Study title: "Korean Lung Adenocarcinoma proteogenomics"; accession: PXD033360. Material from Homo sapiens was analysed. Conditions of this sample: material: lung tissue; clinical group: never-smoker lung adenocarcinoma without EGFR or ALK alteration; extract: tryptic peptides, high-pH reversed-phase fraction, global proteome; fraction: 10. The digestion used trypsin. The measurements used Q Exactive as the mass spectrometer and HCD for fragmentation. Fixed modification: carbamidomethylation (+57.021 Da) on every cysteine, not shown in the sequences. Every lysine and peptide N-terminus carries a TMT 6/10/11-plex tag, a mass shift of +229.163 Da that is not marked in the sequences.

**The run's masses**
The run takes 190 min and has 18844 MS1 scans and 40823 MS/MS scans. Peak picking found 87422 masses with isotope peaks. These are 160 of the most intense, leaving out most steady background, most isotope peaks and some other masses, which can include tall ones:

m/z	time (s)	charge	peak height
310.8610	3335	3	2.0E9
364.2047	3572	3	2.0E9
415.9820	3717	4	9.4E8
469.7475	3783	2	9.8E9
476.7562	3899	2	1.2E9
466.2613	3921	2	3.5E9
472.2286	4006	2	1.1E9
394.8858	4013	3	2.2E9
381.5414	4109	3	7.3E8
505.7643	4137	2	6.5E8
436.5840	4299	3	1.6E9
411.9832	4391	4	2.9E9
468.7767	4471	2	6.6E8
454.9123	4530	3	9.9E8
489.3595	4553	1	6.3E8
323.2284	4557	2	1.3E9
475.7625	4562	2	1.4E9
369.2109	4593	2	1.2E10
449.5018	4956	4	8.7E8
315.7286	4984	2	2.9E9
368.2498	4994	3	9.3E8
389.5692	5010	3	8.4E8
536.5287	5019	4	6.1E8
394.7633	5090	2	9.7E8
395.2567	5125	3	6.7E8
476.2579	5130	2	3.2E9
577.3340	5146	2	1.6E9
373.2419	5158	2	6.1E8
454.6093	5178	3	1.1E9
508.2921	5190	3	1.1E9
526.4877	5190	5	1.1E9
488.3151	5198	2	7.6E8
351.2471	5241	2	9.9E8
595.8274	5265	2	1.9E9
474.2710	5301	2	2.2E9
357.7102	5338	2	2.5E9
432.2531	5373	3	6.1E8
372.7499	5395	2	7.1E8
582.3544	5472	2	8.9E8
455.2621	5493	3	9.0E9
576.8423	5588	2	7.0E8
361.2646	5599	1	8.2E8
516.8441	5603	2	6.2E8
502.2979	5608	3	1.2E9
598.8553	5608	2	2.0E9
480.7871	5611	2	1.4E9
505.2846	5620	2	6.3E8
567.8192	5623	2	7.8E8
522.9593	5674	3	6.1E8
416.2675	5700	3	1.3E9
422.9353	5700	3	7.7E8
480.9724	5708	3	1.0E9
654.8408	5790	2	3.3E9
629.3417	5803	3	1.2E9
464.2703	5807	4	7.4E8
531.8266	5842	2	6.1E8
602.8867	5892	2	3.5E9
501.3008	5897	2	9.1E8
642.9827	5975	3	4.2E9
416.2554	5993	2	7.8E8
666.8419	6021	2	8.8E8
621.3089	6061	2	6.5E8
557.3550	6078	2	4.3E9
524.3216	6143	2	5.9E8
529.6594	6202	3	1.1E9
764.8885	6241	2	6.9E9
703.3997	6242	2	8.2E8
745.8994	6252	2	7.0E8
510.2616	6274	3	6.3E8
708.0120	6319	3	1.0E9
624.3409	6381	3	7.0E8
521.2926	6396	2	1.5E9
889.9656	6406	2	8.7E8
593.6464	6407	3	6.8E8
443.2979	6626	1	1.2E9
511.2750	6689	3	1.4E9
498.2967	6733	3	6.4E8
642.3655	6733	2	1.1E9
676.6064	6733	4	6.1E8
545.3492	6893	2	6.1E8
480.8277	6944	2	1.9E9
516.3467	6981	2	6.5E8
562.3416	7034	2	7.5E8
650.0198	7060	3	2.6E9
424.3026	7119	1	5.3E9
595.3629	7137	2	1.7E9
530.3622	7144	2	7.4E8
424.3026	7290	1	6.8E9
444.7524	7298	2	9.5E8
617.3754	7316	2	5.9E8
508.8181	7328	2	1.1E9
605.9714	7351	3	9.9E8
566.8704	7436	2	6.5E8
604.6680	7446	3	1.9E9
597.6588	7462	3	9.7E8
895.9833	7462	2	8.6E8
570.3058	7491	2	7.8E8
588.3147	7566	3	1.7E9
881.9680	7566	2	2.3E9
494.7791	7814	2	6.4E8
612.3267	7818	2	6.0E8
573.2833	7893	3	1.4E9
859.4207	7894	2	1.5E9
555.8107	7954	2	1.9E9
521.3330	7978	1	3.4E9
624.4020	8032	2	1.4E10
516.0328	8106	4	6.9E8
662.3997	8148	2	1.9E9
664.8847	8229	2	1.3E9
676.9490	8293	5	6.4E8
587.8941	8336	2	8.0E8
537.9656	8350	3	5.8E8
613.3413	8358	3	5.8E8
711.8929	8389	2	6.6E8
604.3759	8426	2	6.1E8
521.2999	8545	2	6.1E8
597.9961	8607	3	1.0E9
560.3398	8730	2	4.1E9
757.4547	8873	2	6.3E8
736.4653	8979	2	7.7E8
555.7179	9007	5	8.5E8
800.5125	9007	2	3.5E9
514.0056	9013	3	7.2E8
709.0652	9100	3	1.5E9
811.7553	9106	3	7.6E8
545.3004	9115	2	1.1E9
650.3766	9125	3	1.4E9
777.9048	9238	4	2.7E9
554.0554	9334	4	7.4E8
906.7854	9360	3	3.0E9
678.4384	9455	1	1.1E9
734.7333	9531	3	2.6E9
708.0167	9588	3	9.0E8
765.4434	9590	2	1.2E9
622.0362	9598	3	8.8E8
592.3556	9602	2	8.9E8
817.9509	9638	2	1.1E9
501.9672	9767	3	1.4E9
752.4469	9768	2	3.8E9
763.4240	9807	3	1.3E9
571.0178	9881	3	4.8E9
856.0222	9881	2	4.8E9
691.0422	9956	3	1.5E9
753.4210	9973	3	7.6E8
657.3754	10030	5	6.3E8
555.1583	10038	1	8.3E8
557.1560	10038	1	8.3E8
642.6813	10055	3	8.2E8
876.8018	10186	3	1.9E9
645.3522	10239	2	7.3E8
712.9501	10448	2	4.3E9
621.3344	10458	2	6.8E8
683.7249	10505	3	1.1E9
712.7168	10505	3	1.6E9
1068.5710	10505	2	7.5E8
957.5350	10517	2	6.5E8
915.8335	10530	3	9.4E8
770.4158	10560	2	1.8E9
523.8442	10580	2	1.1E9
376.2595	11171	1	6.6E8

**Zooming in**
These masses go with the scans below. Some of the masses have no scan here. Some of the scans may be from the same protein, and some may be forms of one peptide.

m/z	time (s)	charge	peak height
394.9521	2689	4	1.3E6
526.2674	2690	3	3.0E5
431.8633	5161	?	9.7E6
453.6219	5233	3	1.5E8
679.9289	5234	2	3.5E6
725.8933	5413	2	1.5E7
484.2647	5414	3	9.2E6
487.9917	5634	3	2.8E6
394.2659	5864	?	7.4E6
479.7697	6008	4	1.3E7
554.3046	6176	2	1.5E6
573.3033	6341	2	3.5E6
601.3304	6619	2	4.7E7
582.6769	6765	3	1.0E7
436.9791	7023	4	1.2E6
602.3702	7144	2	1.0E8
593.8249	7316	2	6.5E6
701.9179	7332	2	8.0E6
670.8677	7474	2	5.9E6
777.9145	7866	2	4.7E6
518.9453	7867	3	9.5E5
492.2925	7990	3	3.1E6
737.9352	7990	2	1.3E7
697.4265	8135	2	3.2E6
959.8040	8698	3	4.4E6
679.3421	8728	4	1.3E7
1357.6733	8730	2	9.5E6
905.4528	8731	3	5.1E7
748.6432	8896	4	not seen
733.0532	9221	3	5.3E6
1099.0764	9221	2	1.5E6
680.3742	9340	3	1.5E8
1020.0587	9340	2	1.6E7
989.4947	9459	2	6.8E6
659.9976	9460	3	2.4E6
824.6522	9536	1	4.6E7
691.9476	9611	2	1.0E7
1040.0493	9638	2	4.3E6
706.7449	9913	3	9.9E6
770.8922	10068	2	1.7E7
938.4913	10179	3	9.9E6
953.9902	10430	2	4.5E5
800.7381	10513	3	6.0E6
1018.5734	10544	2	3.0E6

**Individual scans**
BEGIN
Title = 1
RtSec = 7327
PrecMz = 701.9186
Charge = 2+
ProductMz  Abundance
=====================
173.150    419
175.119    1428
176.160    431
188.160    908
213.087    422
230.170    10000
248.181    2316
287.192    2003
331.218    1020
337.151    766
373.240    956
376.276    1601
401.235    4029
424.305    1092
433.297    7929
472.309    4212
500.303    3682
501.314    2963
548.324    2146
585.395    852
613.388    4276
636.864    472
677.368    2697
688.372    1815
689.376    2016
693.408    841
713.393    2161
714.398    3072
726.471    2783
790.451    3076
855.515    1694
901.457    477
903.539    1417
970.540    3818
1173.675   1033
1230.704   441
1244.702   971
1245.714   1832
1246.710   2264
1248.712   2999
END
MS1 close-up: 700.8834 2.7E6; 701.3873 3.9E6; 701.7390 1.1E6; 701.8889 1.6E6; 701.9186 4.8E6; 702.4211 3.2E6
Fragment ions:
  376.276 y(1) +K
  433.297 y(2) +G
  548.324 y(3) +D
  677.368 y(4) +E
  790.451 y(5) +L
  903.539 y(6) +L
  287.192 b(1) +G
  401.235 b(2) +N
  500.303 b(3) +V
  613.388 b(4) +L
  726.471 b(5) +L
  855.515 b(6) +E
  970.540 b(7) +D
  373.240 a(2)
  472.309 a(3)
  585.395 a(4)
  693.408 prec-NH3²⁺
  230.170 tag ion
Peptide candidates:
* GNVLLEDGK: 0.99

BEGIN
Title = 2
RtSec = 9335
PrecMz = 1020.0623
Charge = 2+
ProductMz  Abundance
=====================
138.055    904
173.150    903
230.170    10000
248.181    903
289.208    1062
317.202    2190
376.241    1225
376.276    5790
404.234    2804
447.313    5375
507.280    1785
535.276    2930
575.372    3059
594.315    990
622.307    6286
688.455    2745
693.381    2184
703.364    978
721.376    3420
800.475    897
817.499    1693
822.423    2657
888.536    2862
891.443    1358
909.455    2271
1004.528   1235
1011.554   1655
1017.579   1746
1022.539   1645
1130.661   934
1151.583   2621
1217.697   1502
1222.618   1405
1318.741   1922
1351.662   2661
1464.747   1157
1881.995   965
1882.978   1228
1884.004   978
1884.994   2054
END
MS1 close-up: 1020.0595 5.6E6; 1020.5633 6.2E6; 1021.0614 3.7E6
Fragment ions:
  376.276 y(1) +K
  447.313 y(2) +A
  575.372 y(3) +Q
  688.455 y(4) +L
  817.499 y(5) +E
  888.536 y(6) +A
  1017.579 y(7) +E
  1130.661 y(8) +L
  1217.697 y(9) +S
  1318.741 y(10) +T
  317.202 b(1) +S
  404.234 b(2) +S
  535.276 b(3) +M
  622.307 b(4) +S
  721.376 b(5) +V
  822.423 b(6) +T
  909.455 b(7) +S
  1022.539 b(8) +L
  1151.583 b(9) +E
  1222.618 b(10) +A
  1351.662 b(11) +E
  1464.747 b(12) +L
  800.475 y(5)-NH3
  703.364 b(5)-H2O
  891.443 b(7)-H2O
  1004.528 b(8)-H2O
  289.208 a(1)
  376.241 a(2)
  507.280 a(3)
  594.315 a(4)
  693.381 a(5)
  1011.554 prec-NH3²⁺
  230.170 tag ion
Peptide candidates:
* SSMSVTSLEAELQAK: 0.99

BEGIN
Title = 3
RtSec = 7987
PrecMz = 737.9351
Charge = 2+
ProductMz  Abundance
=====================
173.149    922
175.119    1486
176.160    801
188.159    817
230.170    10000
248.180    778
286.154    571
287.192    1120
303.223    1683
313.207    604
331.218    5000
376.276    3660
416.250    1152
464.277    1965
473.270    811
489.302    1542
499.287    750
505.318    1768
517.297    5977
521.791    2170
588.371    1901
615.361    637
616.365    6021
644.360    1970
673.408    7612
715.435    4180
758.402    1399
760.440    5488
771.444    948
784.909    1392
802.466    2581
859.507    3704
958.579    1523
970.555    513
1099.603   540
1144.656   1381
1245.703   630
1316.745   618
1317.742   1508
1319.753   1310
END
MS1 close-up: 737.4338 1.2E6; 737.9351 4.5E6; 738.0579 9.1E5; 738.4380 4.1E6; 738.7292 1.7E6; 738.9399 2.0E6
Fragment ions:
  376.276 y(1) +K
  505.318 y(2) +E
  673.408 y(4) +PA
  760.440 y(5) +S
  859.507 y(6) +V
  958.579 y(7) +V
  1144.656 y(8) +W
  331.218 b(1) +T
  517.297 b(2) +W
  616.365 b(3) +V
  715.435 b(4) +V
  802.466 b(5) +S
  970.555 b(7) +PA
  1099.603 b(8) +E
  499.287 b(2)-H2O
  303.223 a(1)
  489.302 a(2)
  588.371 a(3)
  286.154 internal-WV
  230.170 tag ion
Peptide candidates:
* TWVVSPAEK: 0.99
Probable co-eluting peptide: WIDNPTVDDRGVGQAAIR (3+, m/z 738.06): y(1) 175.119, y(6) 615.361, b(3) 644.360, b(4) 758.402, y(8) 771.444

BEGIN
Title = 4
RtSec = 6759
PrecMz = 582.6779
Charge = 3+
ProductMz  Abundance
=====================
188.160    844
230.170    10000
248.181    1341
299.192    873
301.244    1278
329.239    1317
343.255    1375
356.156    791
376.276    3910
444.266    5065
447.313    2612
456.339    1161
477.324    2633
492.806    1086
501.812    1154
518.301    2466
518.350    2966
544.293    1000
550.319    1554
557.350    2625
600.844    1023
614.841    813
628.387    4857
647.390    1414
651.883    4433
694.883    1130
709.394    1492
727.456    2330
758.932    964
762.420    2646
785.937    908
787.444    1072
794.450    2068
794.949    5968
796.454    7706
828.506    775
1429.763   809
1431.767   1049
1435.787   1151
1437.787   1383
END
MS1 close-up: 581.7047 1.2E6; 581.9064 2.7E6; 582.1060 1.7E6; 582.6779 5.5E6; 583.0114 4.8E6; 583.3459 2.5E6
Fragment ions:
  376.276 y(1) +K
  447.313 y(2) +A
  518.350 y(3) +A
  647.390 y(4) +E
  762.420 y(5) +D
  651.883 y(10)²⁺
  709.394 y(11)²⁺ +D
  329.239 b(1) +V
  444.266 b(2) +D
  557.350 b(3) +L
  628.387 b(4) +A
  727.456 b(5) +V
  828.506 b(6) +T
  492.806 b(7)²⁺ +R
  550.319 b(8)²⁺ +D
  614.841 b(9)²⁺ +E
  301.244 a(1)
  230.170 tag ion
Peptide candidates:
* VDLAVTRDEAAK: 0.99

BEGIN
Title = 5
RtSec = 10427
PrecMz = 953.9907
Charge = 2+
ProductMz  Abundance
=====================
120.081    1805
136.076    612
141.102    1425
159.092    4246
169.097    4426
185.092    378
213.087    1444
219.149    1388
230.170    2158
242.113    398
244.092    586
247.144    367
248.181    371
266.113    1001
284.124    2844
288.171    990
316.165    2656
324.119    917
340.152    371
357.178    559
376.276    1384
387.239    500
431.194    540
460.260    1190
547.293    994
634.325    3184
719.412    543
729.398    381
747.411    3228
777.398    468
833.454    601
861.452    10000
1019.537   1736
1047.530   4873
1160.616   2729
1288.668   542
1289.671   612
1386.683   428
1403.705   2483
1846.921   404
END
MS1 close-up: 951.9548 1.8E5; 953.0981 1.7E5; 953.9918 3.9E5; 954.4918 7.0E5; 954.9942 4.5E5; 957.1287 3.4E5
Fragment ions:
  460.260 b(2) +TE
  547.293 b(3) +S
  634.325 b(4) +S
  747.411 b(5) +L
  861.452 b(6) +N
  1047.530 b(7) +W
  1160.616 b(8) +L
  1288.668 b(9) +Q
  1403.705 b(10) +D
  729.398 b(5)-H2O
  1386.683 b(10)-NH3
  719.412 a(5)
  833.454 a(6)
  1019.537 a(7)
  141.102 internal-PA-CO
  169.097 internal-PA
  185.092 internal-DP-CO
  213.087 internal-DP
  219.149 internal-FV-CO
  244.092 internal-QD
  247.144 internal-FV
  284.124 internal-DPA
  316.165 internal-PAF
  357.178 internal-LQD
  431.194 internal-DPAF
  120.081 imm(F)
  159.092 imm(W)
  230.170 tag ion
  1289.671 b(9) isotope
Peptide candidates:
* TESSLNWLQDPAFVA: 0.99

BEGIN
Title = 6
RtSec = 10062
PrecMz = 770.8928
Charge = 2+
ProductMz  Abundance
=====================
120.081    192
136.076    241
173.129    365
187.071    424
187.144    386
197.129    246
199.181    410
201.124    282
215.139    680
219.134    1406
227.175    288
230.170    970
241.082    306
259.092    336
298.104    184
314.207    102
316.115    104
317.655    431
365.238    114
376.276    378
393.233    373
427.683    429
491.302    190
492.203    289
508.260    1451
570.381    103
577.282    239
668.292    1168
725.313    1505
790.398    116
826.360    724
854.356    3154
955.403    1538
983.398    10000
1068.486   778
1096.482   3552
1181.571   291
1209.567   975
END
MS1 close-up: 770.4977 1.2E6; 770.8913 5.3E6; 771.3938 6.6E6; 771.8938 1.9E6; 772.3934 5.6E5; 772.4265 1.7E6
Fragment ions:
  219.134 y(2) +TV
  393.233 b(1) +Y
  508.260 b(2) +D
  668.292 b(3) +C
  725.313 b(4) +G
  854.356 b(5) +E
  983.398 b(6) +E
  1096.482 b(7) +I
  1209.567 b(8) +L
  201.124 y(2)-H2O
  314.207 y(3)-H2O
  365.238 a(1)
  826.360 a(5)
  955.403 a(6)
  1068.486 a(7)
  1181.571 a(8)
  187.071 internal-GE
  187.144 internal-IT-CO
  197.129 internal-IT-H2O
  199.181 internal-IL-CO
  215.139 internal-IT
  227.175 internal-IL
  241.082 internal-EE-H2O
  259.092 internal-EE
  298.104 internal-GEE-H2O
  316.115 internal-GEE
  136.076 imm(Y)
  230.170 tag ion
Peptide candidates:
* YDCGEEILITV: 0.99

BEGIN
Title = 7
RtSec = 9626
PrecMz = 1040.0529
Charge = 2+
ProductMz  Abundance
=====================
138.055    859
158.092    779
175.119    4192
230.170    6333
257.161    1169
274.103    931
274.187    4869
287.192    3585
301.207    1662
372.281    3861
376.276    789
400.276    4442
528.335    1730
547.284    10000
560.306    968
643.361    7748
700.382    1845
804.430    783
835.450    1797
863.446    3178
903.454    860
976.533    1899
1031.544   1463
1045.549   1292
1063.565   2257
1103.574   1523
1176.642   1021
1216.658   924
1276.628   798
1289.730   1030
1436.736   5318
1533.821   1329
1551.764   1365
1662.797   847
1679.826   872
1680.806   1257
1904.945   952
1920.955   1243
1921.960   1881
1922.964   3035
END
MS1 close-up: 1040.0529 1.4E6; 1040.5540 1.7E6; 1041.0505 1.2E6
Fragment ions:
  175.119 y(1) +R
  274.187 y(2) +V
  547.284 y(5) +SGE
  903.454 y(8) +LQD
  1103.574 y(10) +SL
  1216.658 y(11) +L
  1436.736 y(13) +GY
  1551.764 y(14) +D
  1679.826 y(15) +Q
  287.192 b(1) +G
  400.276 b(2) +I
  528.335 b(3) +Q
  643.361 b(4) +D
  700.382 b(5) +G
  863.446 b(6) +Y
  976.533 b(7) +L
  1063.565 b(8) +S
  1176.642 b(9) +L
  1289.730 b(10) +L
  158.092 y(1)-NH3
  257.161 y(2)-NH3
  1662.797 y(15)-NH3
  1045.549 b(8)-H2O
  372.281 a(2)
  835.450 a(6)
  1031.544 prec-NH3²⁺
  274.103 internal-SGE
  230.170 tag ion
Peptide candidates:
* GIQDGYLSLLQDSGEVR: 0.99

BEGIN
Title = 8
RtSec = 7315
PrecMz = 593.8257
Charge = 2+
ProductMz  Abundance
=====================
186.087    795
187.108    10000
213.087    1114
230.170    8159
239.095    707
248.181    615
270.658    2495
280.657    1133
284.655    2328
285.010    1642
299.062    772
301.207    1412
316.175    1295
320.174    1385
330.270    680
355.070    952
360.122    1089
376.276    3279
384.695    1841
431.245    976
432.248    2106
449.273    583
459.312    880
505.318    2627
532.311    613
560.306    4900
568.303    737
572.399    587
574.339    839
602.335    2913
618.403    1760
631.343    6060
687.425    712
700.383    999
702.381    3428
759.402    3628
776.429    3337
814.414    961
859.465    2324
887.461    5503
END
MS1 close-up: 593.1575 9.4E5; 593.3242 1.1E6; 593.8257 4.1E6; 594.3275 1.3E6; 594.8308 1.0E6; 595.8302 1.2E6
Fragment ions:
  187.108 y(2) +PA
  301.207 b(1) +A
  432.248 b(2) +M
  560.306 b(3) +Q
  631.343 b(4) +A
  702.381 b(5) +A
  759.402 b(6) +G
  887.461 b(7) +Q
  532.311 a(3)
  859.465 a(7)
  186.087 internal-GQ
  230.170 tag ion
Peptide candidates:
* AMQAAGQIPA: 0.99

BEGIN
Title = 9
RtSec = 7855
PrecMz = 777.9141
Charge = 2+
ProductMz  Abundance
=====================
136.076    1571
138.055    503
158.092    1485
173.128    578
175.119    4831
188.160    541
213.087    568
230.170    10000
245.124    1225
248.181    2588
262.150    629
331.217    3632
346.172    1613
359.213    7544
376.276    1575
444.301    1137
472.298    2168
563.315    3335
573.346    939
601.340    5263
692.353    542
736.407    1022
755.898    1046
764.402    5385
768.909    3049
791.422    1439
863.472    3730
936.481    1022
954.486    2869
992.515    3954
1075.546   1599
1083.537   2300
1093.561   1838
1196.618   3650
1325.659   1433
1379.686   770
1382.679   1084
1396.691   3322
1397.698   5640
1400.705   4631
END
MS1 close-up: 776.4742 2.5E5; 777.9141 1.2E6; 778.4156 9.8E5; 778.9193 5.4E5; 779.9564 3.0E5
Fragment ions:
  175.119 y(1) +R
  262.150 y(2) +S
  563.315 y(5) +TVT
  692.353 y(6) +E
  791.422 y(7) +V
  954.486 y(8) +Y
  1083.537 y(9) +E
  1196.618 y(10) +I
  359.213 b(1) +E
  472.298 b(2) +I
  601.340 b(3) +E
  764.402 b(4) +Y
  863.472 b(5) +V
  992.515 b(6) +E
  1093.561 b(7) +T
  158.092 y(1)-NH3
  245.124 y(2)-NH3
  346.172 y(3)-NH3
  936.481 y(8)-H2O
  1075.546 b(7)-H2O
  331.217 a(1)
  444.301 a(2)
  573.346 a(3)
  736.407 a(4)
  768.909 prec-H2O²⁺
  136.076 imm(Y)
  230.170 tag ion
Peptide candidates:
* EIEYVETVTSR: 0.99

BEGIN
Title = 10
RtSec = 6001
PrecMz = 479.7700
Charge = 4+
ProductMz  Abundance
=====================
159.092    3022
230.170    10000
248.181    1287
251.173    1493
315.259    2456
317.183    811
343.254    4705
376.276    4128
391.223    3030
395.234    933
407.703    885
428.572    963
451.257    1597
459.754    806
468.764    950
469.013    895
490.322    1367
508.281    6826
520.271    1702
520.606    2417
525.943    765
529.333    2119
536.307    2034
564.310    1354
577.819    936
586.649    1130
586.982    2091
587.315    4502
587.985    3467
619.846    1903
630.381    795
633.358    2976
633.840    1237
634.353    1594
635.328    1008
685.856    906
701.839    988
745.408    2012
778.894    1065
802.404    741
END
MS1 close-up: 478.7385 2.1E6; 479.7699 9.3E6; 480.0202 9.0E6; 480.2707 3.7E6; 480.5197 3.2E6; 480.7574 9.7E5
Fragment ions:
  376.276 y(1) +K
  536.307 y(2) +C
  633.358 y(3) +P
  317.183 y(3)²⁺
  395.234 y(4)²⁺ +R
  459.754 y(5)²⁺ +E
  508.281 y(6)²⁺ +P
  391.223 y(7)³⁺ +R
  343.254 b(1) +I
  529.333 b(2) +W
  630.381 b(3) +T
  745.408 b(4) +D
  451.257 b(5)²⁺ +R
  564.310 b(7)²⁺ +PE
  428.572 b(8)³⁺ +R
  577.819 y(7)-NH3²⁺
  635.328 y(8)-NH3²⁺
  685.856 y(9)-NH3²⁺
  778.894 y(10)-NH3²⁺
  633.840 b(8)-NH3²⁺
  315.259 a(1)
  159.092 imm(W)
  230.170 tag ion
Peptide candidates:
* IWTDRPERPCK: 0.99

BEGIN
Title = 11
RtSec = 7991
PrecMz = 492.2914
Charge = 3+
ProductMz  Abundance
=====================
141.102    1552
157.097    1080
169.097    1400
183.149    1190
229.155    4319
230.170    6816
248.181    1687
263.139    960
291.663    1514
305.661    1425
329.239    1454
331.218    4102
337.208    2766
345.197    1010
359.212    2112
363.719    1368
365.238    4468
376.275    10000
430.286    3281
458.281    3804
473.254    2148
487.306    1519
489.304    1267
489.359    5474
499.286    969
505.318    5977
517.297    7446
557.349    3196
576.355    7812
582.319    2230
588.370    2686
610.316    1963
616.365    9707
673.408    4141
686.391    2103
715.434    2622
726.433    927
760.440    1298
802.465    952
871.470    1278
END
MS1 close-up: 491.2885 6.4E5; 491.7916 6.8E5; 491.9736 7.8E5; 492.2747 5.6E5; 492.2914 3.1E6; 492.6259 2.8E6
The same neutral mass as scan 3, at another charge and at about the same time. Recurring here: that scan's b(2), b(3), b(4), b(5), y(1), y(2), y(4) and y(5).
Fragment ions:
  376.275 y(1) +K
  505.318 y(2) +E
  576.355 y(3) +A
  673.408 y(4) +P
  337.208 y(4)²⁺
  760.440 y(5) +S
  331.218 b(1) +T
  517.297 b(2) +W
  616.365 b(3) +V
  715.434 b(4) +V
  802.465 b(5) +S
  487.306 y(2)-H2O
  499.286 b(2)-H2O
  489.304 a(2)
  588.370 a(3)
  141.102 internal-PA-CO
  169.097 internal-PA
  230.170 tag ion
Peptide candidates:
* TWVVSPAEK: 0.99

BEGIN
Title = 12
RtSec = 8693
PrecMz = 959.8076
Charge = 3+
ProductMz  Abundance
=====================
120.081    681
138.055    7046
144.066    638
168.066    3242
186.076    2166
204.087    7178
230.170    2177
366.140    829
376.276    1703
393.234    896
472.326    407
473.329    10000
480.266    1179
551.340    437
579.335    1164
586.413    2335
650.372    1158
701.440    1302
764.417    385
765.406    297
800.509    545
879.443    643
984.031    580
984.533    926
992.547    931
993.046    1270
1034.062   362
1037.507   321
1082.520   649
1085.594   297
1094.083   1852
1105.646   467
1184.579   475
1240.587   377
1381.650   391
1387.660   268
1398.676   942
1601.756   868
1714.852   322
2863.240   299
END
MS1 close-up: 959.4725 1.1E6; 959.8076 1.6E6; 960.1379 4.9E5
Fragment ions:
  376.276 y(1) +K
  473.329 y(2) +P
  586.413 y(3) +I
  701.440 y(4) +D
  800.509 y(5) +V
  1105.646 y(8) +TGF
  393.234 b(1) +Y
  480.266 b(2) +S
  579.335 b(3) +V
  650.372 b(4) +A
  764.417 b(5) +N
  879.443 b(6) +D
  1037.507 b(8) +TG
  1184.579 b(9) +F
  1398.676 b(11) +VD
  1381.650 b(11)-NH3
  551.340 a(3)
  138.055 oxonium HexNAc fragment
  144.066 oxonium HexNAc fragment
  168.066 oxonium HexNAc-2H2O
  186.076 oxonium HexNAc-H2O
  204.087 oxonium HexNAc
  366.140 oxonium HexHexNAc
  992.547 Y0²⁺
  1094.083 Y1²⁺
  120.081 imm(F)
  230.170 tag ion
  993.046 Y0²⁺ isotope
Peptide candidates:
* YSVAN[+892.3172]DTGFVDIPK selected as M+1: 0.90

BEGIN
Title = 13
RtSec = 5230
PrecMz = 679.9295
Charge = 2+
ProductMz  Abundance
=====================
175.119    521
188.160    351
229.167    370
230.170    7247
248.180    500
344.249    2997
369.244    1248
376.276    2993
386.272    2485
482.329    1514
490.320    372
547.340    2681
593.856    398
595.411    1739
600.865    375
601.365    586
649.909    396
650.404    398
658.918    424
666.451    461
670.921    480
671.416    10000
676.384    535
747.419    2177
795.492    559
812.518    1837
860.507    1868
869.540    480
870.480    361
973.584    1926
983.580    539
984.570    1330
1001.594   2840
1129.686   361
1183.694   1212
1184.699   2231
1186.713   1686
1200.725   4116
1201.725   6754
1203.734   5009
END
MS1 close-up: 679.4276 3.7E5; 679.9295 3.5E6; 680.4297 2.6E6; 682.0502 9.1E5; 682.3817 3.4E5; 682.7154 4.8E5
Fragment ions:
  376.276 y(1) +K
  490.320 y(2) +N
  547.340 y(3) +G
  676.384 y(4) +E
  747.419 y(5) +A
  860.507 y(6) +I
  973.584 y(7) +L
  386.272 b(1) +R
  812.518 b(5)
  869.540 b(6) +G
  983.580 b(7) +N
  482.329 b(2)-NH3
  595.411 b(3)-NH3
  666.451 b(4)-NH3
  795.492 b(5)-NH3
  670.921 prec-H2O²⁺
  671.416 prec-NH3²⁺
  230.170 tag ion
Peptide candidates:
* RLIAEGNK: 0.99

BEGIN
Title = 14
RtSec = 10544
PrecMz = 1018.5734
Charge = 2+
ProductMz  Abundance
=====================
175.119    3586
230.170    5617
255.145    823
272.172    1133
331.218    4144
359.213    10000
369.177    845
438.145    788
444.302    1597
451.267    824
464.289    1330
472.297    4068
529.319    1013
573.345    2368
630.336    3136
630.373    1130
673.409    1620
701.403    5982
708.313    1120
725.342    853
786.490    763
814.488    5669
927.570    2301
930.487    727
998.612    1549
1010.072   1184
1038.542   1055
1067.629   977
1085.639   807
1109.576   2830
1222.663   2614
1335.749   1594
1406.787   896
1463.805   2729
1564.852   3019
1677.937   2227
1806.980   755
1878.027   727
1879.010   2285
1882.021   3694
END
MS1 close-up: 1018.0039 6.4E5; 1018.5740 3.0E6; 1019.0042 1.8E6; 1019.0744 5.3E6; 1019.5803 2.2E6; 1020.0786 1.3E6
Fragment ions:
  175.119 y(1) +R
  451.267 y(3) +YI
  725.342 y(5) +NC
  1038.542 y(8) +SLI
  1109.576 y(9) +A
  1222.663 y(10) +I
  1335.749 y(11) +L
  1406.787 y(12) +A
  1463.805 y(13) +G
  1564.852 y(14) +T
  1677.937 y(15) +L
  359.213 b(1) +E
  472.297 b(2) +L
  573.345 b(3) +T
  630.373 b(4) +G
  701.403 b(5) +A
  814.488 b(6) +L
  927.570 b(7) +I
  998.612 b(8) +A
  1085.639 b(9) +S
  708.313 y(5)-NH3
  1067.629 b(9)-H2O
  331.218 a(1)
  444.302 a(2)
  673.409 a(5)
  786.490 a(6)
  438.145 internal-NCY
  230.170 tag ion
Peptide candidates:
* ELTGALIASLINCYIR: 0.99

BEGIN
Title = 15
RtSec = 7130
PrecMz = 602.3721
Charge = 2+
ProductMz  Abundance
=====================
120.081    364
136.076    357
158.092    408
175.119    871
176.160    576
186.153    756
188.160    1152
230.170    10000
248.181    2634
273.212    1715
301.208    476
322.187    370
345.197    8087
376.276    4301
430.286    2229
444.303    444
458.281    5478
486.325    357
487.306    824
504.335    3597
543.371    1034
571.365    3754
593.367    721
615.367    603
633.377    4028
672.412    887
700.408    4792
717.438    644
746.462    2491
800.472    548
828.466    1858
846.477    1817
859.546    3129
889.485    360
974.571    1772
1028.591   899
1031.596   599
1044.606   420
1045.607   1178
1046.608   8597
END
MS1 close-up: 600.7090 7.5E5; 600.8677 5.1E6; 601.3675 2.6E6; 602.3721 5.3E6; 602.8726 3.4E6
Fragment ions:
  376.276 y(1) +K
  504.335 y(3) +AG
  633.377 y(4) +E
  746.462 y(5) +L
  859.546 y(6) +L
  345.197 b(1) +N[+0.9840]
  458.281 b(2) +L
  571.365 b(3) +L
  700.408 b(4) +E
  828.466 b(6) +AG
  486.325 y(3)-H2O
  487.306 y(3)-NH3
  615.367 y(4)-H2O
  430.286 a(2)
  543.371 a(3)
  672.412 a(4)
  800.472 a(6)
  593.367 prec-H2O²⁺
  230.170 tag ion
Peptide candidates:
* N[+0.9840]LLEAGK: 0.95
* N[+0.9840]ILEAGK: 0.05

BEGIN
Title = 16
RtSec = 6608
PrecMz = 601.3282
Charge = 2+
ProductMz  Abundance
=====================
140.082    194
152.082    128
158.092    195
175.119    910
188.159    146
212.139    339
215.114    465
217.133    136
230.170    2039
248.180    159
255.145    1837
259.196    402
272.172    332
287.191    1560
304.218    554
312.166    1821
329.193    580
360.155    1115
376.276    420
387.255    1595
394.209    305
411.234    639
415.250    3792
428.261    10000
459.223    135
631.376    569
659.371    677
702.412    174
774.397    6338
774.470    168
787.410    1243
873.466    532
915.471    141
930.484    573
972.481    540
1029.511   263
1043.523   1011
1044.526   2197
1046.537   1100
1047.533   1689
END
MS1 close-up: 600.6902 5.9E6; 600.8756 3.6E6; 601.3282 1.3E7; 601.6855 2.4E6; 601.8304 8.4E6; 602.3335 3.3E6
Fragment ions:
  175.119 y(1) +R
  272.172 y(2) +P
  329.193 y(3) +G
  428.261 y(4) +V
  787.410 y(7) +PFD
  394.209 y(7)²⁺
  915.471 y(8) +Q
  287.191 b(1) +G
  415.250 b(2) +Q
  659.371 b(4) +PF
  774.397 b(5) +D
  873.466 b(6) +V
  930.484 b(7) +G
  158.092 y(1)-NH3
  255.145 y(2)-NH3
  312.166 y(3)-NH3
  411.234 y(4)-NH3
  259.196 a(1)
  387.255 a(2)
  631.376 a(4)
  360.155 internal-PFD
  459.223 internal-PFDV
  230.170 tag ion
Peptide candidates:
* GQPFDVGPR: 0.99

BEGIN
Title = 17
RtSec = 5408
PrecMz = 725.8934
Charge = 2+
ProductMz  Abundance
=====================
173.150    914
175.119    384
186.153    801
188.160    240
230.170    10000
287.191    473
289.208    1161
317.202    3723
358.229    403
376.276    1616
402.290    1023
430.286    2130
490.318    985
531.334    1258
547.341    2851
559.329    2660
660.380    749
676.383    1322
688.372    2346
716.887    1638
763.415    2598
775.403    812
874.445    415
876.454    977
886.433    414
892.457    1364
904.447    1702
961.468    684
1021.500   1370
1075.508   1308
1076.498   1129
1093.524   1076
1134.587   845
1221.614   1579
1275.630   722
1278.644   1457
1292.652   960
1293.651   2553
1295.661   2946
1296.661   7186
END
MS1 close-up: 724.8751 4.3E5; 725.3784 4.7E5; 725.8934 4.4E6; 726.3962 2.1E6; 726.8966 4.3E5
Fragment ions:
  376.276 y(1) +K
  490.318 y(2) +N
  547.341 y(3) +G
  676.383 y(4) +E
  763.415 y(5) +S
  892.457 y(6) +E
  1021.500 y(7) +E
  1134.587 y(8) +L
  317.202 b(1) +S
  430.286 b(2) +L
  559.329 b(3) +E
  688.372 b(4) +E
  775.403 b(5) +S
  904.447 b(6) +E
  961.468 b(7) +G
  1075.508 b(8) +N
  874.445 y(6)-H2O
  886.433 b(6)-H2O
  289.208 a(1)
  402.290 a(2)
  531.334 a(3)
  660.380 a(4)
  876.454 a(6)
  716.887 prec-H2O²⁺
  230.170 tag ion
Peptide candidates:
* SLEESEGNK: 0.99

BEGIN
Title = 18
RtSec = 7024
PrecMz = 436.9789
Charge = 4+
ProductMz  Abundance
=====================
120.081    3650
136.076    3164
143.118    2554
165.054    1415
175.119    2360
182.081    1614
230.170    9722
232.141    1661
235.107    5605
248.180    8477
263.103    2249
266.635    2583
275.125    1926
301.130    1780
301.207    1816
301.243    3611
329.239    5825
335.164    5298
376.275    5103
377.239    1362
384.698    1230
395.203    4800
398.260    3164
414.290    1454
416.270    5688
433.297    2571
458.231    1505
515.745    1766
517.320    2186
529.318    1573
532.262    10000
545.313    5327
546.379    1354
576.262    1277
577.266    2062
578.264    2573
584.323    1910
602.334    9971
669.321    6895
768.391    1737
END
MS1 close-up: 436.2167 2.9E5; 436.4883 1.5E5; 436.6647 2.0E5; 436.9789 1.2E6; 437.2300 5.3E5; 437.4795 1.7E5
Fragment ions:
  175.119 y(1) +R
  232.141 y(2) +G
  395.203 y(3) +Y
  532.262 y(4) +H
  266.635 y(4)²⁺
  669.321 y(5) +H
  335.164 y(5)²⁺
  768.391 y(6) +V
  384.698 y(6)²⁺
  458.231 y(7)²⁺ +F
  515.745 y(8)²⁺ +D
  329.239 b(1) +V
  416.270 b(2) +S
  545.313 b(3) +E
  602.334 b(4) +G
  398.260 b(2)-H2O
  584.323 b(4)-H2O
  301.243 a(1)
  517.320 a(3)
  235.107 internal-DF-CO
  263.103 internal-DF
  275.125 internal-HH
  301.130 internal-HY
  120.081 imm(F)
  136.076 imm(Y)
  230.170 tag ion
Peptide candidates:
* VSEGIDFVHHYGR: 0.99

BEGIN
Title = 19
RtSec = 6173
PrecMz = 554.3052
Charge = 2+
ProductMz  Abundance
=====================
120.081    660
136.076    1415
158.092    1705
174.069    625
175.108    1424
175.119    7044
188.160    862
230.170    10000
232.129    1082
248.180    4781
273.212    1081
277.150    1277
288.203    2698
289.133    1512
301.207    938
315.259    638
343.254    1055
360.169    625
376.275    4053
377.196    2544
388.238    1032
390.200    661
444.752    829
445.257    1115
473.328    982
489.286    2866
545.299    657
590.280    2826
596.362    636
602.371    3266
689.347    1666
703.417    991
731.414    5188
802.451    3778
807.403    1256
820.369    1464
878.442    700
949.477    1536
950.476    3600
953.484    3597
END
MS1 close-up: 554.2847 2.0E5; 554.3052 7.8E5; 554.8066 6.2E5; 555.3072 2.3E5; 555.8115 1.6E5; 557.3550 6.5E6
Fragment ions:
  175.119 y(1) +R
  377.196 y(3) +AM
  807.403 y(7)
  301.207 b(1) +A
  388.238 b(2) +S
  489.286 b(3) +T
  602.371 b(4) +L
  731.414 b(5) +E
  802.451 b(6) +A
  158.092 y(1)-NH3
  289.133 y(2)-NH3
  360.169 y(3)-NH3
  273.212 a(1)
  703.417 a(5)
  545.299 prec-H2O²⁺
  230.170 tag ion
Peptide candidates:
* ASTLEAMR: 0.99

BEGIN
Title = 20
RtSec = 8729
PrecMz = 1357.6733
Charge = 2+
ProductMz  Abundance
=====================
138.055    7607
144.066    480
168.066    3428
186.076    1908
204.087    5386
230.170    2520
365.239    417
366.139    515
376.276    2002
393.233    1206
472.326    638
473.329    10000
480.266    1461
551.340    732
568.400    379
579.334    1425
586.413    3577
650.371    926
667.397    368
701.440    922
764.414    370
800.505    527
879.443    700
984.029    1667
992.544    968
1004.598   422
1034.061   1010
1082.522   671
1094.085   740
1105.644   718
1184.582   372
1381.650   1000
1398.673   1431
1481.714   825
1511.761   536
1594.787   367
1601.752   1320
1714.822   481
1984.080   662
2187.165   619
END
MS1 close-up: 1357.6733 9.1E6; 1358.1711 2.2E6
Fragment ions:
  376.276 y(1) +K
  473.329 y(2) +P
  586.413 y(3) +I
  701.440 y(4) +D
  800.505 y(5) +V
  1004.598 y(7) +GF
  1105.644 y(8) +T
  393.233 b(1) +Y
  480.266 b(2) +S
  579.334 b(3) +V
  650.371 b(4) +A
  764.414 b(5) +N
  879.443 b(6) +D
  1184.582 b(9) +TGF
  1398.673 b(11) +VD
  1511.761 b(12) +I
  568.400 y(3)-H2O
  1381.650 b(11)-NH3
  365.239 a(1)
  551.340 a(3)
  138.055 oxonium HexNAc fragment
  144.066 oxonium HexNAc fragment
  168.066 oxonium HexNAc-2H2O
  186.076 oxonium HexNAc-H2O
  204.087 oxonium HexNAc
  366.139 oxonium HexHexNAc
  992.544 Y0²⁺
  1094.085 Y1²⁺
  1984.080 Y0
  2187.165 Y1
  230.170 tag ion
Peptide candidates:
* YSVAN[+730.2644]DTGFVDIPK: 0.90

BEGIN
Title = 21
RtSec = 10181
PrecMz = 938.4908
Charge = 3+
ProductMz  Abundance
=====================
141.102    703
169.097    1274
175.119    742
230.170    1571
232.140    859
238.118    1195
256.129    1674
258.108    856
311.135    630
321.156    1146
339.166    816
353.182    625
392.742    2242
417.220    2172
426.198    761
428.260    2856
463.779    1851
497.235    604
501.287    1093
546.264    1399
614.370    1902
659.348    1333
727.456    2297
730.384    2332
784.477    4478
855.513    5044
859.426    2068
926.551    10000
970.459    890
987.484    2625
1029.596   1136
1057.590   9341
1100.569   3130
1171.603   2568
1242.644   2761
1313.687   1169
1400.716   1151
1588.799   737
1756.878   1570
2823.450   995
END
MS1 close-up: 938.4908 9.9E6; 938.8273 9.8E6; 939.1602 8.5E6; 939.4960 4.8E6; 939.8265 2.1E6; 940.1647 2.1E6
Fragment ions:
  175.119 y(1) +R
  232.140 y(2) +G
  417.220 y(4) +NA
  546.264 y(5) +E
  659.348 y(6) +L
  730.384 y(7) +A
  859.426 y(8) +E
  987.484 y(9) +Q
  1100.569 y(10) +L
  1171.603 y(11) +A
  1242.644 y(12) +A
  1313.687 y(13) +A
  1400.716 y(14) +S
  1588.799 y(16) +ST
  1756.878 y(18) +PA
  501.287 b(3) +PSS
  614.370 b(4) +L
  727.456 b(5) +L
  784.477 b(6) +G
  855.513 b(7) +A
  926.551 b(8) +A
  1057.590 b(9) +M
  970.459 y(9)-NH3
  1029.596 a(9)
  141.102 internal-PA-CO
  169.097 internal-PA
  238.118 internal-PAS-H2O
  256.129 internal-PAS
  258.108 internal-QE
  230.170 tag ion
Peptide candidates:
* PSSLLGAAMPASTSAAALQEALENAGR: 0.99

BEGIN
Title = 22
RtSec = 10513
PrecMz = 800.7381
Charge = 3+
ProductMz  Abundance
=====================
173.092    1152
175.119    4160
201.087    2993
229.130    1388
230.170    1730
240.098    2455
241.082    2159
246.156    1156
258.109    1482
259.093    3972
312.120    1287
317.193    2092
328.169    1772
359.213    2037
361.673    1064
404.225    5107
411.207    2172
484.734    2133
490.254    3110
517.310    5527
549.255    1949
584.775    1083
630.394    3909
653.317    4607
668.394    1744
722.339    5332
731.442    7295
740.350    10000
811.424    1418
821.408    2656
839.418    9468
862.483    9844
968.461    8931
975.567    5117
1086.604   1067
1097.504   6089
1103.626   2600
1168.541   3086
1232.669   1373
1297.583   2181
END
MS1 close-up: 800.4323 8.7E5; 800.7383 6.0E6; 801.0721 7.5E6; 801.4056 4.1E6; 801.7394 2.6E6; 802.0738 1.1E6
Fragment ions:
  175.119 y(1) +R
  246.156 y(2) +A
  317.193 y(3) +A
  404.225 y(4) +S
  517.310 y(5) +I
  630.394 y(6) +L
  731.442 y(7) +T
  862.483 y(8) +M
  975.567 y(9) +L
  1103.626 y(10) +Q
  1232.669 y(11) +E
  359.213 b(1) +E
  490.254 b(2) +M
  653.317 b(3) +Y
  740.350 b(4) +S
  839.418 b(5) +V
  968.461 b(6) +E
  1097.504 b(7) +E
  1168.541 b(8) +A
  1297.583 b(9) +E
  229.130 y(2)-NH3
  1086.604 y(10)-NH3
  722.339 b(4)-H2O
  821.408 b(5)-H2O
  811.424 a(5)
  173.092 internal-EA-CO
  201.087 internal-EA
  240.098 internal-EQ-H2O
  241.082 internal-EE-H2O
  258.109 internal-EQ
  259.093 internal-EE
  230.170 tag ion
Peptide candidates:
* EMYSVEEAEQLMTLISAAR: 0.99

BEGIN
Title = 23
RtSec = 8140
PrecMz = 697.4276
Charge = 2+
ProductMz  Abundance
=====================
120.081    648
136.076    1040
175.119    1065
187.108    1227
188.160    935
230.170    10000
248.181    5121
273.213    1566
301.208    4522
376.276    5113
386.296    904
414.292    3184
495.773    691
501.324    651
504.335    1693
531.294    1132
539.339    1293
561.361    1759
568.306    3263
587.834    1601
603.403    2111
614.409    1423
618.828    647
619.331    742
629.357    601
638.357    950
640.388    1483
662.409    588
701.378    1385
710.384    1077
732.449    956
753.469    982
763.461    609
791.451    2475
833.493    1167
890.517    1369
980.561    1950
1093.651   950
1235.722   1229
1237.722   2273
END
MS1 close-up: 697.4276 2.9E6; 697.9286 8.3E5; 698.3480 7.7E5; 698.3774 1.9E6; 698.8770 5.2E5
Fragment ions:
  376.276 y(1) +K
  504.335 y(2) +Q
  603.403 y(3) +V
  732.449 y(4) +E
  833.493 y(5) +T
  980.561 y(6) +F
  1093.651 y(7) +I
  301.208 b(1) +A
  414.292 b(2) +I
  561.361 b(3) +F
  662.409 b(4) +T
  791.451 b(5) +E
  890.517 b(6) +V
  273.213 a(1)
  386.296 a(2)
  763.461 a(5)
  120.081 imm(F)
  230.170 tag ion
Peptide candidates:
* AIFTEVQK: 0.99

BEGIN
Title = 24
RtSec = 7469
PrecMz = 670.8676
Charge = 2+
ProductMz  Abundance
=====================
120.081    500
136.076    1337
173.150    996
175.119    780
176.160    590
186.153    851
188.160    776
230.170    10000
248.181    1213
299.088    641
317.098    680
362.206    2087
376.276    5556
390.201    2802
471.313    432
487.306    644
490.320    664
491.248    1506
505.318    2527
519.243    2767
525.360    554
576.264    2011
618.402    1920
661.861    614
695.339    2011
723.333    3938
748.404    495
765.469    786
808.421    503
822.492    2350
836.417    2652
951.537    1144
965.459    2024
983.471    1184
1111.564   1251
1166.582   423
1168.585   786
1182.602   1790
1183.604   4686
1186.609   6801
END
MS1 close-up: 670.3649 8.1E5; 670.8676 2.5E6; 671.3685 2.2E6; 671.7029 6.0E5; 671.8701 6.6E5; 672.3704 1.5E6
Fragment ions:
  376.276 y(1) +K
  505.318 y(2) +E
  618.402 y(3) +L
  765.469 y(4) +F
  822.492 y(5) +G
  951.537 y(6) +E
  390.201 b(1) +C
  519.243 b(2) +E
  576.264 b(3) +G
  723.333 b(4) +F
  836.417 b(5) +L
  965.459 b(6) +E
  487.306 y(2)-H2O
  362.206 a(1)
  491.248 a(2)
  695.339 a(4)
  808.421 a(5)
  661.861 prec-H2O²⁺
  120.081 imm(F)
  230.170 tag ion
Peptide candidates:
* CEGFLEK: 0.99

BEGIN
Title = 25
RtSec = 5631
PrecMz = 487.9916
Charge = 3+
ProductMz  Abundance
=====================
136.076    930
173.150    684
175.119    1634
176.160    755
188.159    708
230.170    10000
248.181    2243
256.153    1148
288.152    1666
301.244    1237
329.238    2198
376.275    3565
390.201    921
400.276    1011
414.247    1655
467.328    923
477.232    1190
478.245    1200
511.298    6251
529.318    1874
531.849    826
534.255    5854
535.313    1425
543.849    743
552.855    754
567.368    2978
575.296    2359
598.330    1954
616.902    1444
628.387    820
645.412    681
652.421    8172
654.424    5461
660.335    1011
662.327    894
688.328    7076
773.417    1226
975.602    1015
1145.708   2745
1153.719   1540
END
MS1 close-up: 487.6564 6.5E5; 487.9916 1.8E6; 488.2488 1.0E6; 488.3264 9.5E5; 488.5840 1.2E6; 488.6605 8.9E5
Fragment ions:
  376.275 y(1) +K
  467.328 y(4)²⁺ +VTK
  531.849 y(5)²⁺ +E
  567.368 y(6)²⁺ +A
  329.238 b(1) +V
  400.276 b(2) +A
  529.318 b(3) +E
  628.387 b(4) +V
  543.849 b(6)²⁺ +TK
  301.244 a(1)
  230.170 tag ion
Peptide candidates:
* VAEVTKK: 0.98

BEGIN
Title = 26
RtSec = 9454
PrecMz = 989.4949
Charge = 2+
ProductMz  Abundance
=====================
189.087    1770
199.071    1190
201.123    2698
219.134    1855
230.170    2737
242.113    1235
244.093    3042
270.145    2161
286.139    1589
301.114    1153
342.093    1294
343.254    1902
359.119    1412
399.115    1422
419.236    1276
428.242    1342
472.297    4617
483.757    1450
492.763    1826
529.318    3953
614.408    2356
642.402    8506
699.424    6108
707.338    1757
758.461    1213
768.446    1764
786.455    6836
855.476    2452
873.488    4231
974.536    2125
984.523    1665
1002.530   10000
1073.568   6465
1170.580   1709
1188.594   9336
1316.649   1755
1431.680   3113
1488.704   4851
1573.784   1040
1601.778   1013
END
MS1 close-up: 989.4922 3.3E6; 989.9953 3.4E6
Fragment ions:
  219.134 y(2) +TV
  343.254 b(1) +L
  472.297 b(2) +E
  529.318 b(3) +G
  642.402 b(4) +L
  699.424 b(5) +G
  786.455 b(6) +S
  873.488 b(7) +S
  1002.530 b(8) +E
  1073.568 b(9) +A
  1188.594 b(10) +D
  1316.649 b(11) +Q
  1431.680 b(12) +D
  1488.704 b(13) +G
  1601.778 b(14) +L
  201.123 y(2)-H2O
  768.446 b(6)-H2O
  855.476 b(7)-H2O
  984.523 b(8)-H2O
  1170.580 b(10)-H2O
  614.408 a(4)
  758.461 a(6)
  974.536 a(8)
  1573.784 a(14)
  189.087 internal-ST
  244.093 internal-DQ
  286.139 internal-DGL
  301.114 internal-QDG
  359.119 internal-DQD
  230.170 tag ion
Peptide candidates:
* LEGLGSSEADQDGLASTV: 0.99

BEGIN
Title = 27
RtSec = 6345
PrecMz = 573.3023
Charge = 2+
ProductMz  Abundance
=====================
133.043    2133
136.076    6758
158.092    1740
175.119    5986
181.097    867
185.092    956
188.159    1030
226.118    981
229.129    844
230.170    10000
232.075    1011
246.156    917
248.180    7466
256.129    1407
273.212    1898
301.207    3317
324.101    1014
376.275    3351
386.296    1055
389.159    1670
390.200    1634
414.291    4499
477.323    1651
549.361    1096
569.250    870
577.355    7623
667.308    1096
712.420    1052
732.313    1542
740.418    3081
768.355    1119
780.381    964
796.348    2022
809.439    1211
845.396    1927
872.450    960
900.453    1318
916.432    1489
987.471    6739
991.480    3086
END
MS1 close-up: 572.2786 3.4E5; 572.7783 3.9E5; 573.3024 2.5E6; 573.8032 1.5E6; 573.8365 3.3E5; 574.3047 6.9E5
Fragment ions:
  175.119 y(1) +R
  246.156 y(2) +A
  569.250 y(4) +YC
  732.313 y(5) +Y
  845.396 y(6) +L
  301.207 b(1) +A
  414.291 b(2) +L
  577.355 b(3) +Y
  740.418 b(4) +Y
  900.453 b(5) +C
  158.092 y(1)-NH3
  229.129 y(2)-NH3
  389.159 y(3)-NH3
  273.212 a(1)
  386.296 a(2)
  549.361 a(3)
  712.420 a(4)
  872.450 a(5)
  232.075 internal-CA
  324.101 internal-YC
  133.043 imm(C(cam))
  136.076 imm(Y)
  230.170 tag ion
Peptide candidates:
* ALYYCAR: 0.50
* AIYYCAR: 0.50

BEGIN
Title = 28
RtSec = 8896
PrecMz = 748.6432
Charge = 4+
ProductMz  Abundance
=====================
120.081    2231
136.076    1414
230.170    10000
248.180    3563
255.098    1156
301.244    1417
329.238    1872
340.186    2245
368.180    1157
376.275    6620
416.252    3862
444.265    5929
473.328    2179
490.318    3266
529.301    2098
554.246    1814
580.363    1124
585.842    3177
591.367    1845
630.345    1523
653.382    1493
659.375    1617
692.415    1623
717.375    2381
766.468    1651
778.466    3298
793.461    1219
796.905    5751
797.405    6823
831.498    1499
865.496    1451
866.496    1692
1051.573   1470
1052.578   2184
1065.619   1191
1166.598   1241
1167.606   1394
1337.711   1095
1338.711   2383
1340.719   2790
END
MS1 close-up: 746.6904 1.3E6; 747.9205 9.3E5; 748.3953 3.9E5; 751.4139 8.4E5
Fragment ions:
  376.275 y(1) +K
  490.318 y(2) +N
  591.367 y(3) +T
  692.415 y(4) +T
  793.461 y(5) +T
  1052.578 y(8) +SAT
  831.498 b(3) +EKD
  416.252 b(3)²⁺
  529.301 b(5)²⁺ +PE
  585.842 b(6)²⁺ +I
  659.375 b(7)²⁺ +F
  796.905 b(9)²⁺ +CD
  340.186 internal-PEI
  120.081 imm(F)
  230.170 tag ion
  797.405 b(9)²⁺ isotope
Peptide candidates:
* EKDPEIFCDPFTSATTTTNK selected as M+2: 0.99

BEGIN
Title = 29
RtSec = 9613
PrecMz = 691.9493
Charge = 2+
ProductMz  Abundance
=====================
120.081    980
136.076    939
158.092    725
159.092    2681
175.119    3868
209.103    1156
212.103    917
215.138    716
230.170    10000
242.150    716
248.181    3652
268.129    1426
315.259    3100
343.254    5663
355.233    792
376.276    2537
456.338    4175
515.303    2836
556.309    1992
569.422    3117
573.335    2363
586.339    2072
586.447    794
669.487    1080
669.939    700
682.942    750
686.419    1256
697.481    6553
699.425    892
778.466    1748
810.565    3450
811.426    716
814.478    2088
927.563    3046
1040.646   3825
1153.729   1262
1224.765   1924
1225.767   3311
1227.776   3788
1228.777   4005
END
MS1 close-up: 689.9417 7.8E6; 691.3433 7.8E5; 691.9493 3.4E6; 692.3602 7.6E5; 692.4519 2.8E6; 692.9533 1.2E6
Fragment ions:
  175.119 y(1) +R
  573.335 y(5)
  686.419 y(6) +I
  814.478 y(7) +Q
  927.563 y(8) +L
  1040.646 y(9) +L
  343.254 b(1) +L
  456.338 b(2) +L
  569.422 b(3) +L
  697.481 b(4) +Q
  810.565 b(5) +I
  158.092 y(1)-NH3
  556.309 y(5)-NH3
  315.259 a(1)
  669.487 a(4)
  682.942 prec-H2O²⁺
  215.138 internal-TI
  242.150 internal-LQ
  355.233 internal-LLQ
  230.170 tag ion
Peptide candidates:
* LLLQIPSTIR: 0.99

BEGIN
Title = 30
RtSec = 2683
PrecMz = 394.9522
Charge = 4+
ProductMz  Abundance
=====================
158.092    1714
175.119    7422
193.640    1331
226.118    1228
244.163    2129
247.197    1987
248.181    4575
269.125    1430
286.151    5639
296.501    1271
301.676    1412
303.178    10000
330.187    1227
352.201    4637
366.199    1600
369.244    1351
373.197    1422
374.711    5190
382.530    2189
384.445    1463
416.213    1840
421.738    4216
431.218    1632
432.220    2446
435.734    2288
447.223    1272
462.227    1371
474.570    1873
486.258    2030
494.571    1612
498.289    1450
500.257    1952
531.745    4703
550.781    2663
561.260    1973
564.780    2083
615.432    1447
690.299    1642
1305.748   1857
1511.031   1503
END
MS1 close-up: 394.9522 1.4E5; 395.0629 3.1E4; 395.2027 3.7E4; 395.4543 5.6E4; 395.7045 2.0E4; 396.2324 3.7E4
Fragment ions:
  175.119 y(1) +R
  303.178 y(2) +Q
  432.220 y(3) +E
  561.260 y(4) +E
  690.299 y(5) +E
  531.745 y(8)²⁺ +SER
  193.640 b(1)²⁺ +R
  301.676 b(3)²⁺ +ES
  366.199 b(4)²⁺ +E
  296.501 b(5)³⁺ +R
  382.530 b(7)³⁺ +EE
  158.092 y(1)-NH3
  286.151 y(2)-NH3
  498.289 b(2)-NH3
  435.734 b(5)-NH3²⁺
  500.257 b(6)-NH3²⁺
  564.780 b(7)-NH3²⁺
Peptide candidates:
* RESEREEEQR: 0.99

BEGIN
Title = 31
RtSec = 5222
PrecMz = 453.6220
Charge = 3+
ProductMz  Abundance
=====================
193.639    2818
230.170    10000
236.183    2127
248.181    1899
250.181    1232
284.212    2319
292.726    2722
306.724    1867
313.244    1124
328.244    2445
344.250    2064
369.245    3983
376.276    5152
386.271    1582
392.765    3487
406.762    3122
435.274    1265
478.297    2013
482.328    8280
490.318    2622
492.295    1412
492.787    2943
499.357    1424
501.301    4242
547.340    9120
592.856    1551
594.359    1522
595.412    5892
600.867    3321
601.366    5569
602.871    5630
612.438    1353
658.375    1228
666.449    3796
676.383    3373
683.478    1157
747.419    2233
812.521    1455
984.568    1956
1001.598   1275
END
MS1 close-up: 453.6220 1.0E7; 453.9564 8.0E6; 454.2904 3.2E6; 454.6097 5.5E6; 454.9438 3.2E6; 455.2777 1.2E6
Same neutral mass as scan 13, in a different charge state and at about the same time. Shared peaks include that scan's b(1), b(5), y(1), y(2), y(3), y(4) and y(5).
Fragment ions:
  376.276 y(1) +K
  490.318 y(2) +N
  547.340 y(3) +G
  676.383 y(4) +E
  747.419 y(5) +A
  386.271 b(1) +R
  193.639 b(1)²⁺
  499.357 b(2) +L
  250.181 b(2)²⁺
  612.438 b(3) +I
  306.724 b(3)²⁺
  683.478 b(4) +A
  812.521 b(5) +E
  406.762 b(5)²⁺
  435.274 b(6)²⁺ +G
  492.295 b(7)²⁺ +N
  658.375 y(4)-H2O
  478.297 y(7)-H2O²⁺
  482.328 b(2)-NH3
  595.412 b(3)-NH3
  666.449 b(4)-NH3
  230.170 tag ion
Peptide candidates:
* RLIAEGNK: 0.99

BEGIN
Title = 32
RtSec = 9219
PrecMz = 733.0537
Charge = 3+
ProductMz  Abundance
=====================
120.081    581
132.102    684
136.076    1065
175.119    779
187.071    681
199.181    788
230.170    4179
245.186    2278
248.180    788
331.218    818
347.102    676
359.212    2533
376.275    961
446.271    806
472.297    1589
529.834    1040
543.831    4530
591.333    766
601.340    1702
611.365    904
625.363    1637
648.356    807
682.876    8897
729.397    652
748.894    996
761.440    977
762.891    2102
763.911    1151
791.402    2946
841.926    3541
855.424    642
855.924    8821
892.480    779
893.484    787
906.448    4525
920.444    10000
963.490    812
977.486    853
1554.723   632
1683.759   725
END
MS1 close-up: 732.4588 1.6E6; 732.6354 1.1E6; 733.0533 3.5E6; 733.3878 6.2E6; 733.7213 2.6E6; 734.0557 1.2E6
Fragment ions:
  132.102 y(1) +I
  245.186 y(2) +L
  359.212 b(1) +E
  472.297 b(2) +I
  601.340 b(3) +E
  729.397 b(4) +Q
  543.831 b(5)²⁺ +K
  625.363 b(6)²⁺ +Y
  682.876 b(7)²⁺ +D
  762.891 b(8)²⁺ +C
  791.402 b(9)²⁺ +G
  855.924 b(10)²⁺ +E
  920.444 b(11)²⁺ +E
  331.218 a(1)
  187.071 internal-GE
  347.102 internal-CGE
  136.076 imm(Y)
  230.170 tag ion
Peptide candidates:
* EIEQKYDCGEEILI: 0.99

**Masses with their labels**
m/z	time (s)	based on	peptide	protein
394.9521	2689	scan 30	RESEREEEQR	EPS15
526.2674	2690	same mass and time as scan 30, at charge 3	RESEREEEQR	EPS15
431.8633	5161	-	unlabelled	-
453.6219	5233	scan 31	RLIAEGNK	PGM2
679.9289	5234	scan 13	RLIAEGNK	PGM2
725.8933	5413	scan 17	SLEESEGNK	CKAP4
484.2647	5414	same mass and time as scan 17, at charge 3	SLEESEGNK	CKAP4
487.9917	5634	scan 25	VAEVTKK	HMGCL
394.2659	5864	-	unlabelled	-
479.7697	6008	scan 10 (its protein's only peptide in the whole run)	IWTDRPERPCK	XPNPEP1 (rests on one peptide)
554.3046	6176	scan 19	ASTLEAMR	MAPK3
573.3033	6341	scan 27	ALYYCAR (I or L uncertain)	-
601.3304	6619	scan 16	GQPFDVGPR	MAPK3
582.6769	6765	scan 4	VDLAVTRDEAAK	RBM28
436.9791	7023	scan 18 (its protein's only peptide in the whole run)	VSEGIDFVHHYGR	ERCC2 (rests on one peptide)
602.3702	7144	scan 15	N[+0.9840]LLEAGK	RBM28 (or a close relative)
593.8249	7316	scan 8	AMQAAGQIPA	U2AF2
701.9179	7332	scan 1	GNVLLEDGK	SEMA4B
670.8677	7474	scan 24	CEGFLEK	MYO5C (or a close relative)
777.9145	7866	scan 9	EIEYVETVTSR	BAIAP2L1
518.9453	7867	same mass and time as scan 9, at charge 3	EIEYVETVTSR	BAIAP2L1
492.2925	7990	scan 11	TWVVSPAEK	EPS15
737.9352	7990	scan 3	TWVVSPAEK	EPS15
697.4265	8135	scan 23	AIFTEVQK	CKAP4
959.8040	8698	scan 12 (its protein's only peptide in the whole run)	YSVAN[+892.3172]DTGFVDIPK selected as M+1	CTSL (rests on one peptide)
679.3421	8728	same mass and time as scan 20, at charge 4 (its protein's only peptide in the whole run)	YSVAN[+730.2644]DTGFVDIPK	CTSL (rests on one peptide)
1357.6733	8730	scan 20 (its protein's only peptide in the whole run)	YSVAN[+730.2644]DTGFVDIPK	CTSL (rests on one peptide)
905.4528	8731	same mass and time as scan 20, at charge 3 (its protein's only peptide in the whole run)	YSVAN[+730.2644]DTGFVDIPK	CTSL (rests on one peptide)
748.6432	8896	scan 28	EKDPEIFCDPFTSATTTTNK selected as M+2	EPS15
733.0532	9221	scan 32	EIEQKYDCGEEILI	EIF5A (or a close relative)
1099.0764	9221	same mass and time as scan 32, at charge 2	EIEQKYDCGEEILI	EIF5A (or a close relative)
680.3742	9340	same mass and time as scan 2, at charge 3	SSMSVTSLEAELQAK	SFXN1
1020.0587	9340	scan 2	SSMSVTSLEAELQAK	SFXN1
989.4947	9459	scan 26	LEGLGSSEADQDGLASTV	CKAP4
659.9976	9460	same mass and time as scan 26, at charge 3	LEGLGSSEADQDGLASTV	CKAP4
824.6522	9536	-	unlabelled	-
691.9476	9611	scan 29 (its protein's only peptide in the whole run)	LLLQIPSTIR	EXT1 (rests on one peptide)
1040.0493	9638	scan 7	GIQDGYLSLLQDSGEVR	EIF5A
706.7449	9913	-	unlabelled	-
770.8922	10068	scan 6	YDCGEEILITV	EIF5A (or a close relative)
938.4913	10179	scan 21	PSSLLGAAMPASTSAAALQEALENAGR	NUP155
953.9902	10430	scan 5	TESSLNWLQDPAFVA	SEMA4B
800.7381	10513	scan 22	EMYSVEEAEQLMTLISAAR	OGA
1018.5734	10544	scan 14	ELTGALIASLINCYIR	NUP155

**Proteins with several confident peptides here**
- Scans 1 and 5: 2 peptides of Semaphorin-4B (SEMA4B, Q9NPR2). These scans cover residues 174-182 and 228-242 of its 837 residues.
- Scans 3, 11, 28 and 30: 3 peptides of Epidermal growth factor receptor substrate 15 (EPS15, P42566). These scans cover residues 217-225, 817-836 and 861-870 of its 896 residues.
- Scans 4 and 15: 2 peptides of RNA-binding protein 28 (RBM28, Q9NW13). These scans cover residues 163-169 and 414-425 of its 759 residues. 1 of the peptides could also come from a close relative.
- Scans 6, 7 and 32: 3 peptides of Eukaryotic translation initiation factor 5A-1 (EIF5A, P63241). These scans cover residues 93-109 and 122-137 of its 154 residues. 2 of the peptides could also come from a close relative.
- Scans 14 and 21: 2 peptides of Nuclear pore complex protein Nup155 (NUP155, O75694). These scans cover residues 2-28 and 832-847 of its 1391 residues.
- Scans 16 and 19: 2 peptides of Mitogen-activated protein kinase 3 (MAPK3, P27361). These scans cover residues 33-41 and 109-116 of its 379 residues.
- Scans 17, 23 and 26: 3 peptides of Cytoskeleton-associated protein 4 (CKAP4, Q07065). These scans cover residues 253-260, 275-283 and 455-472 of its 602 residues.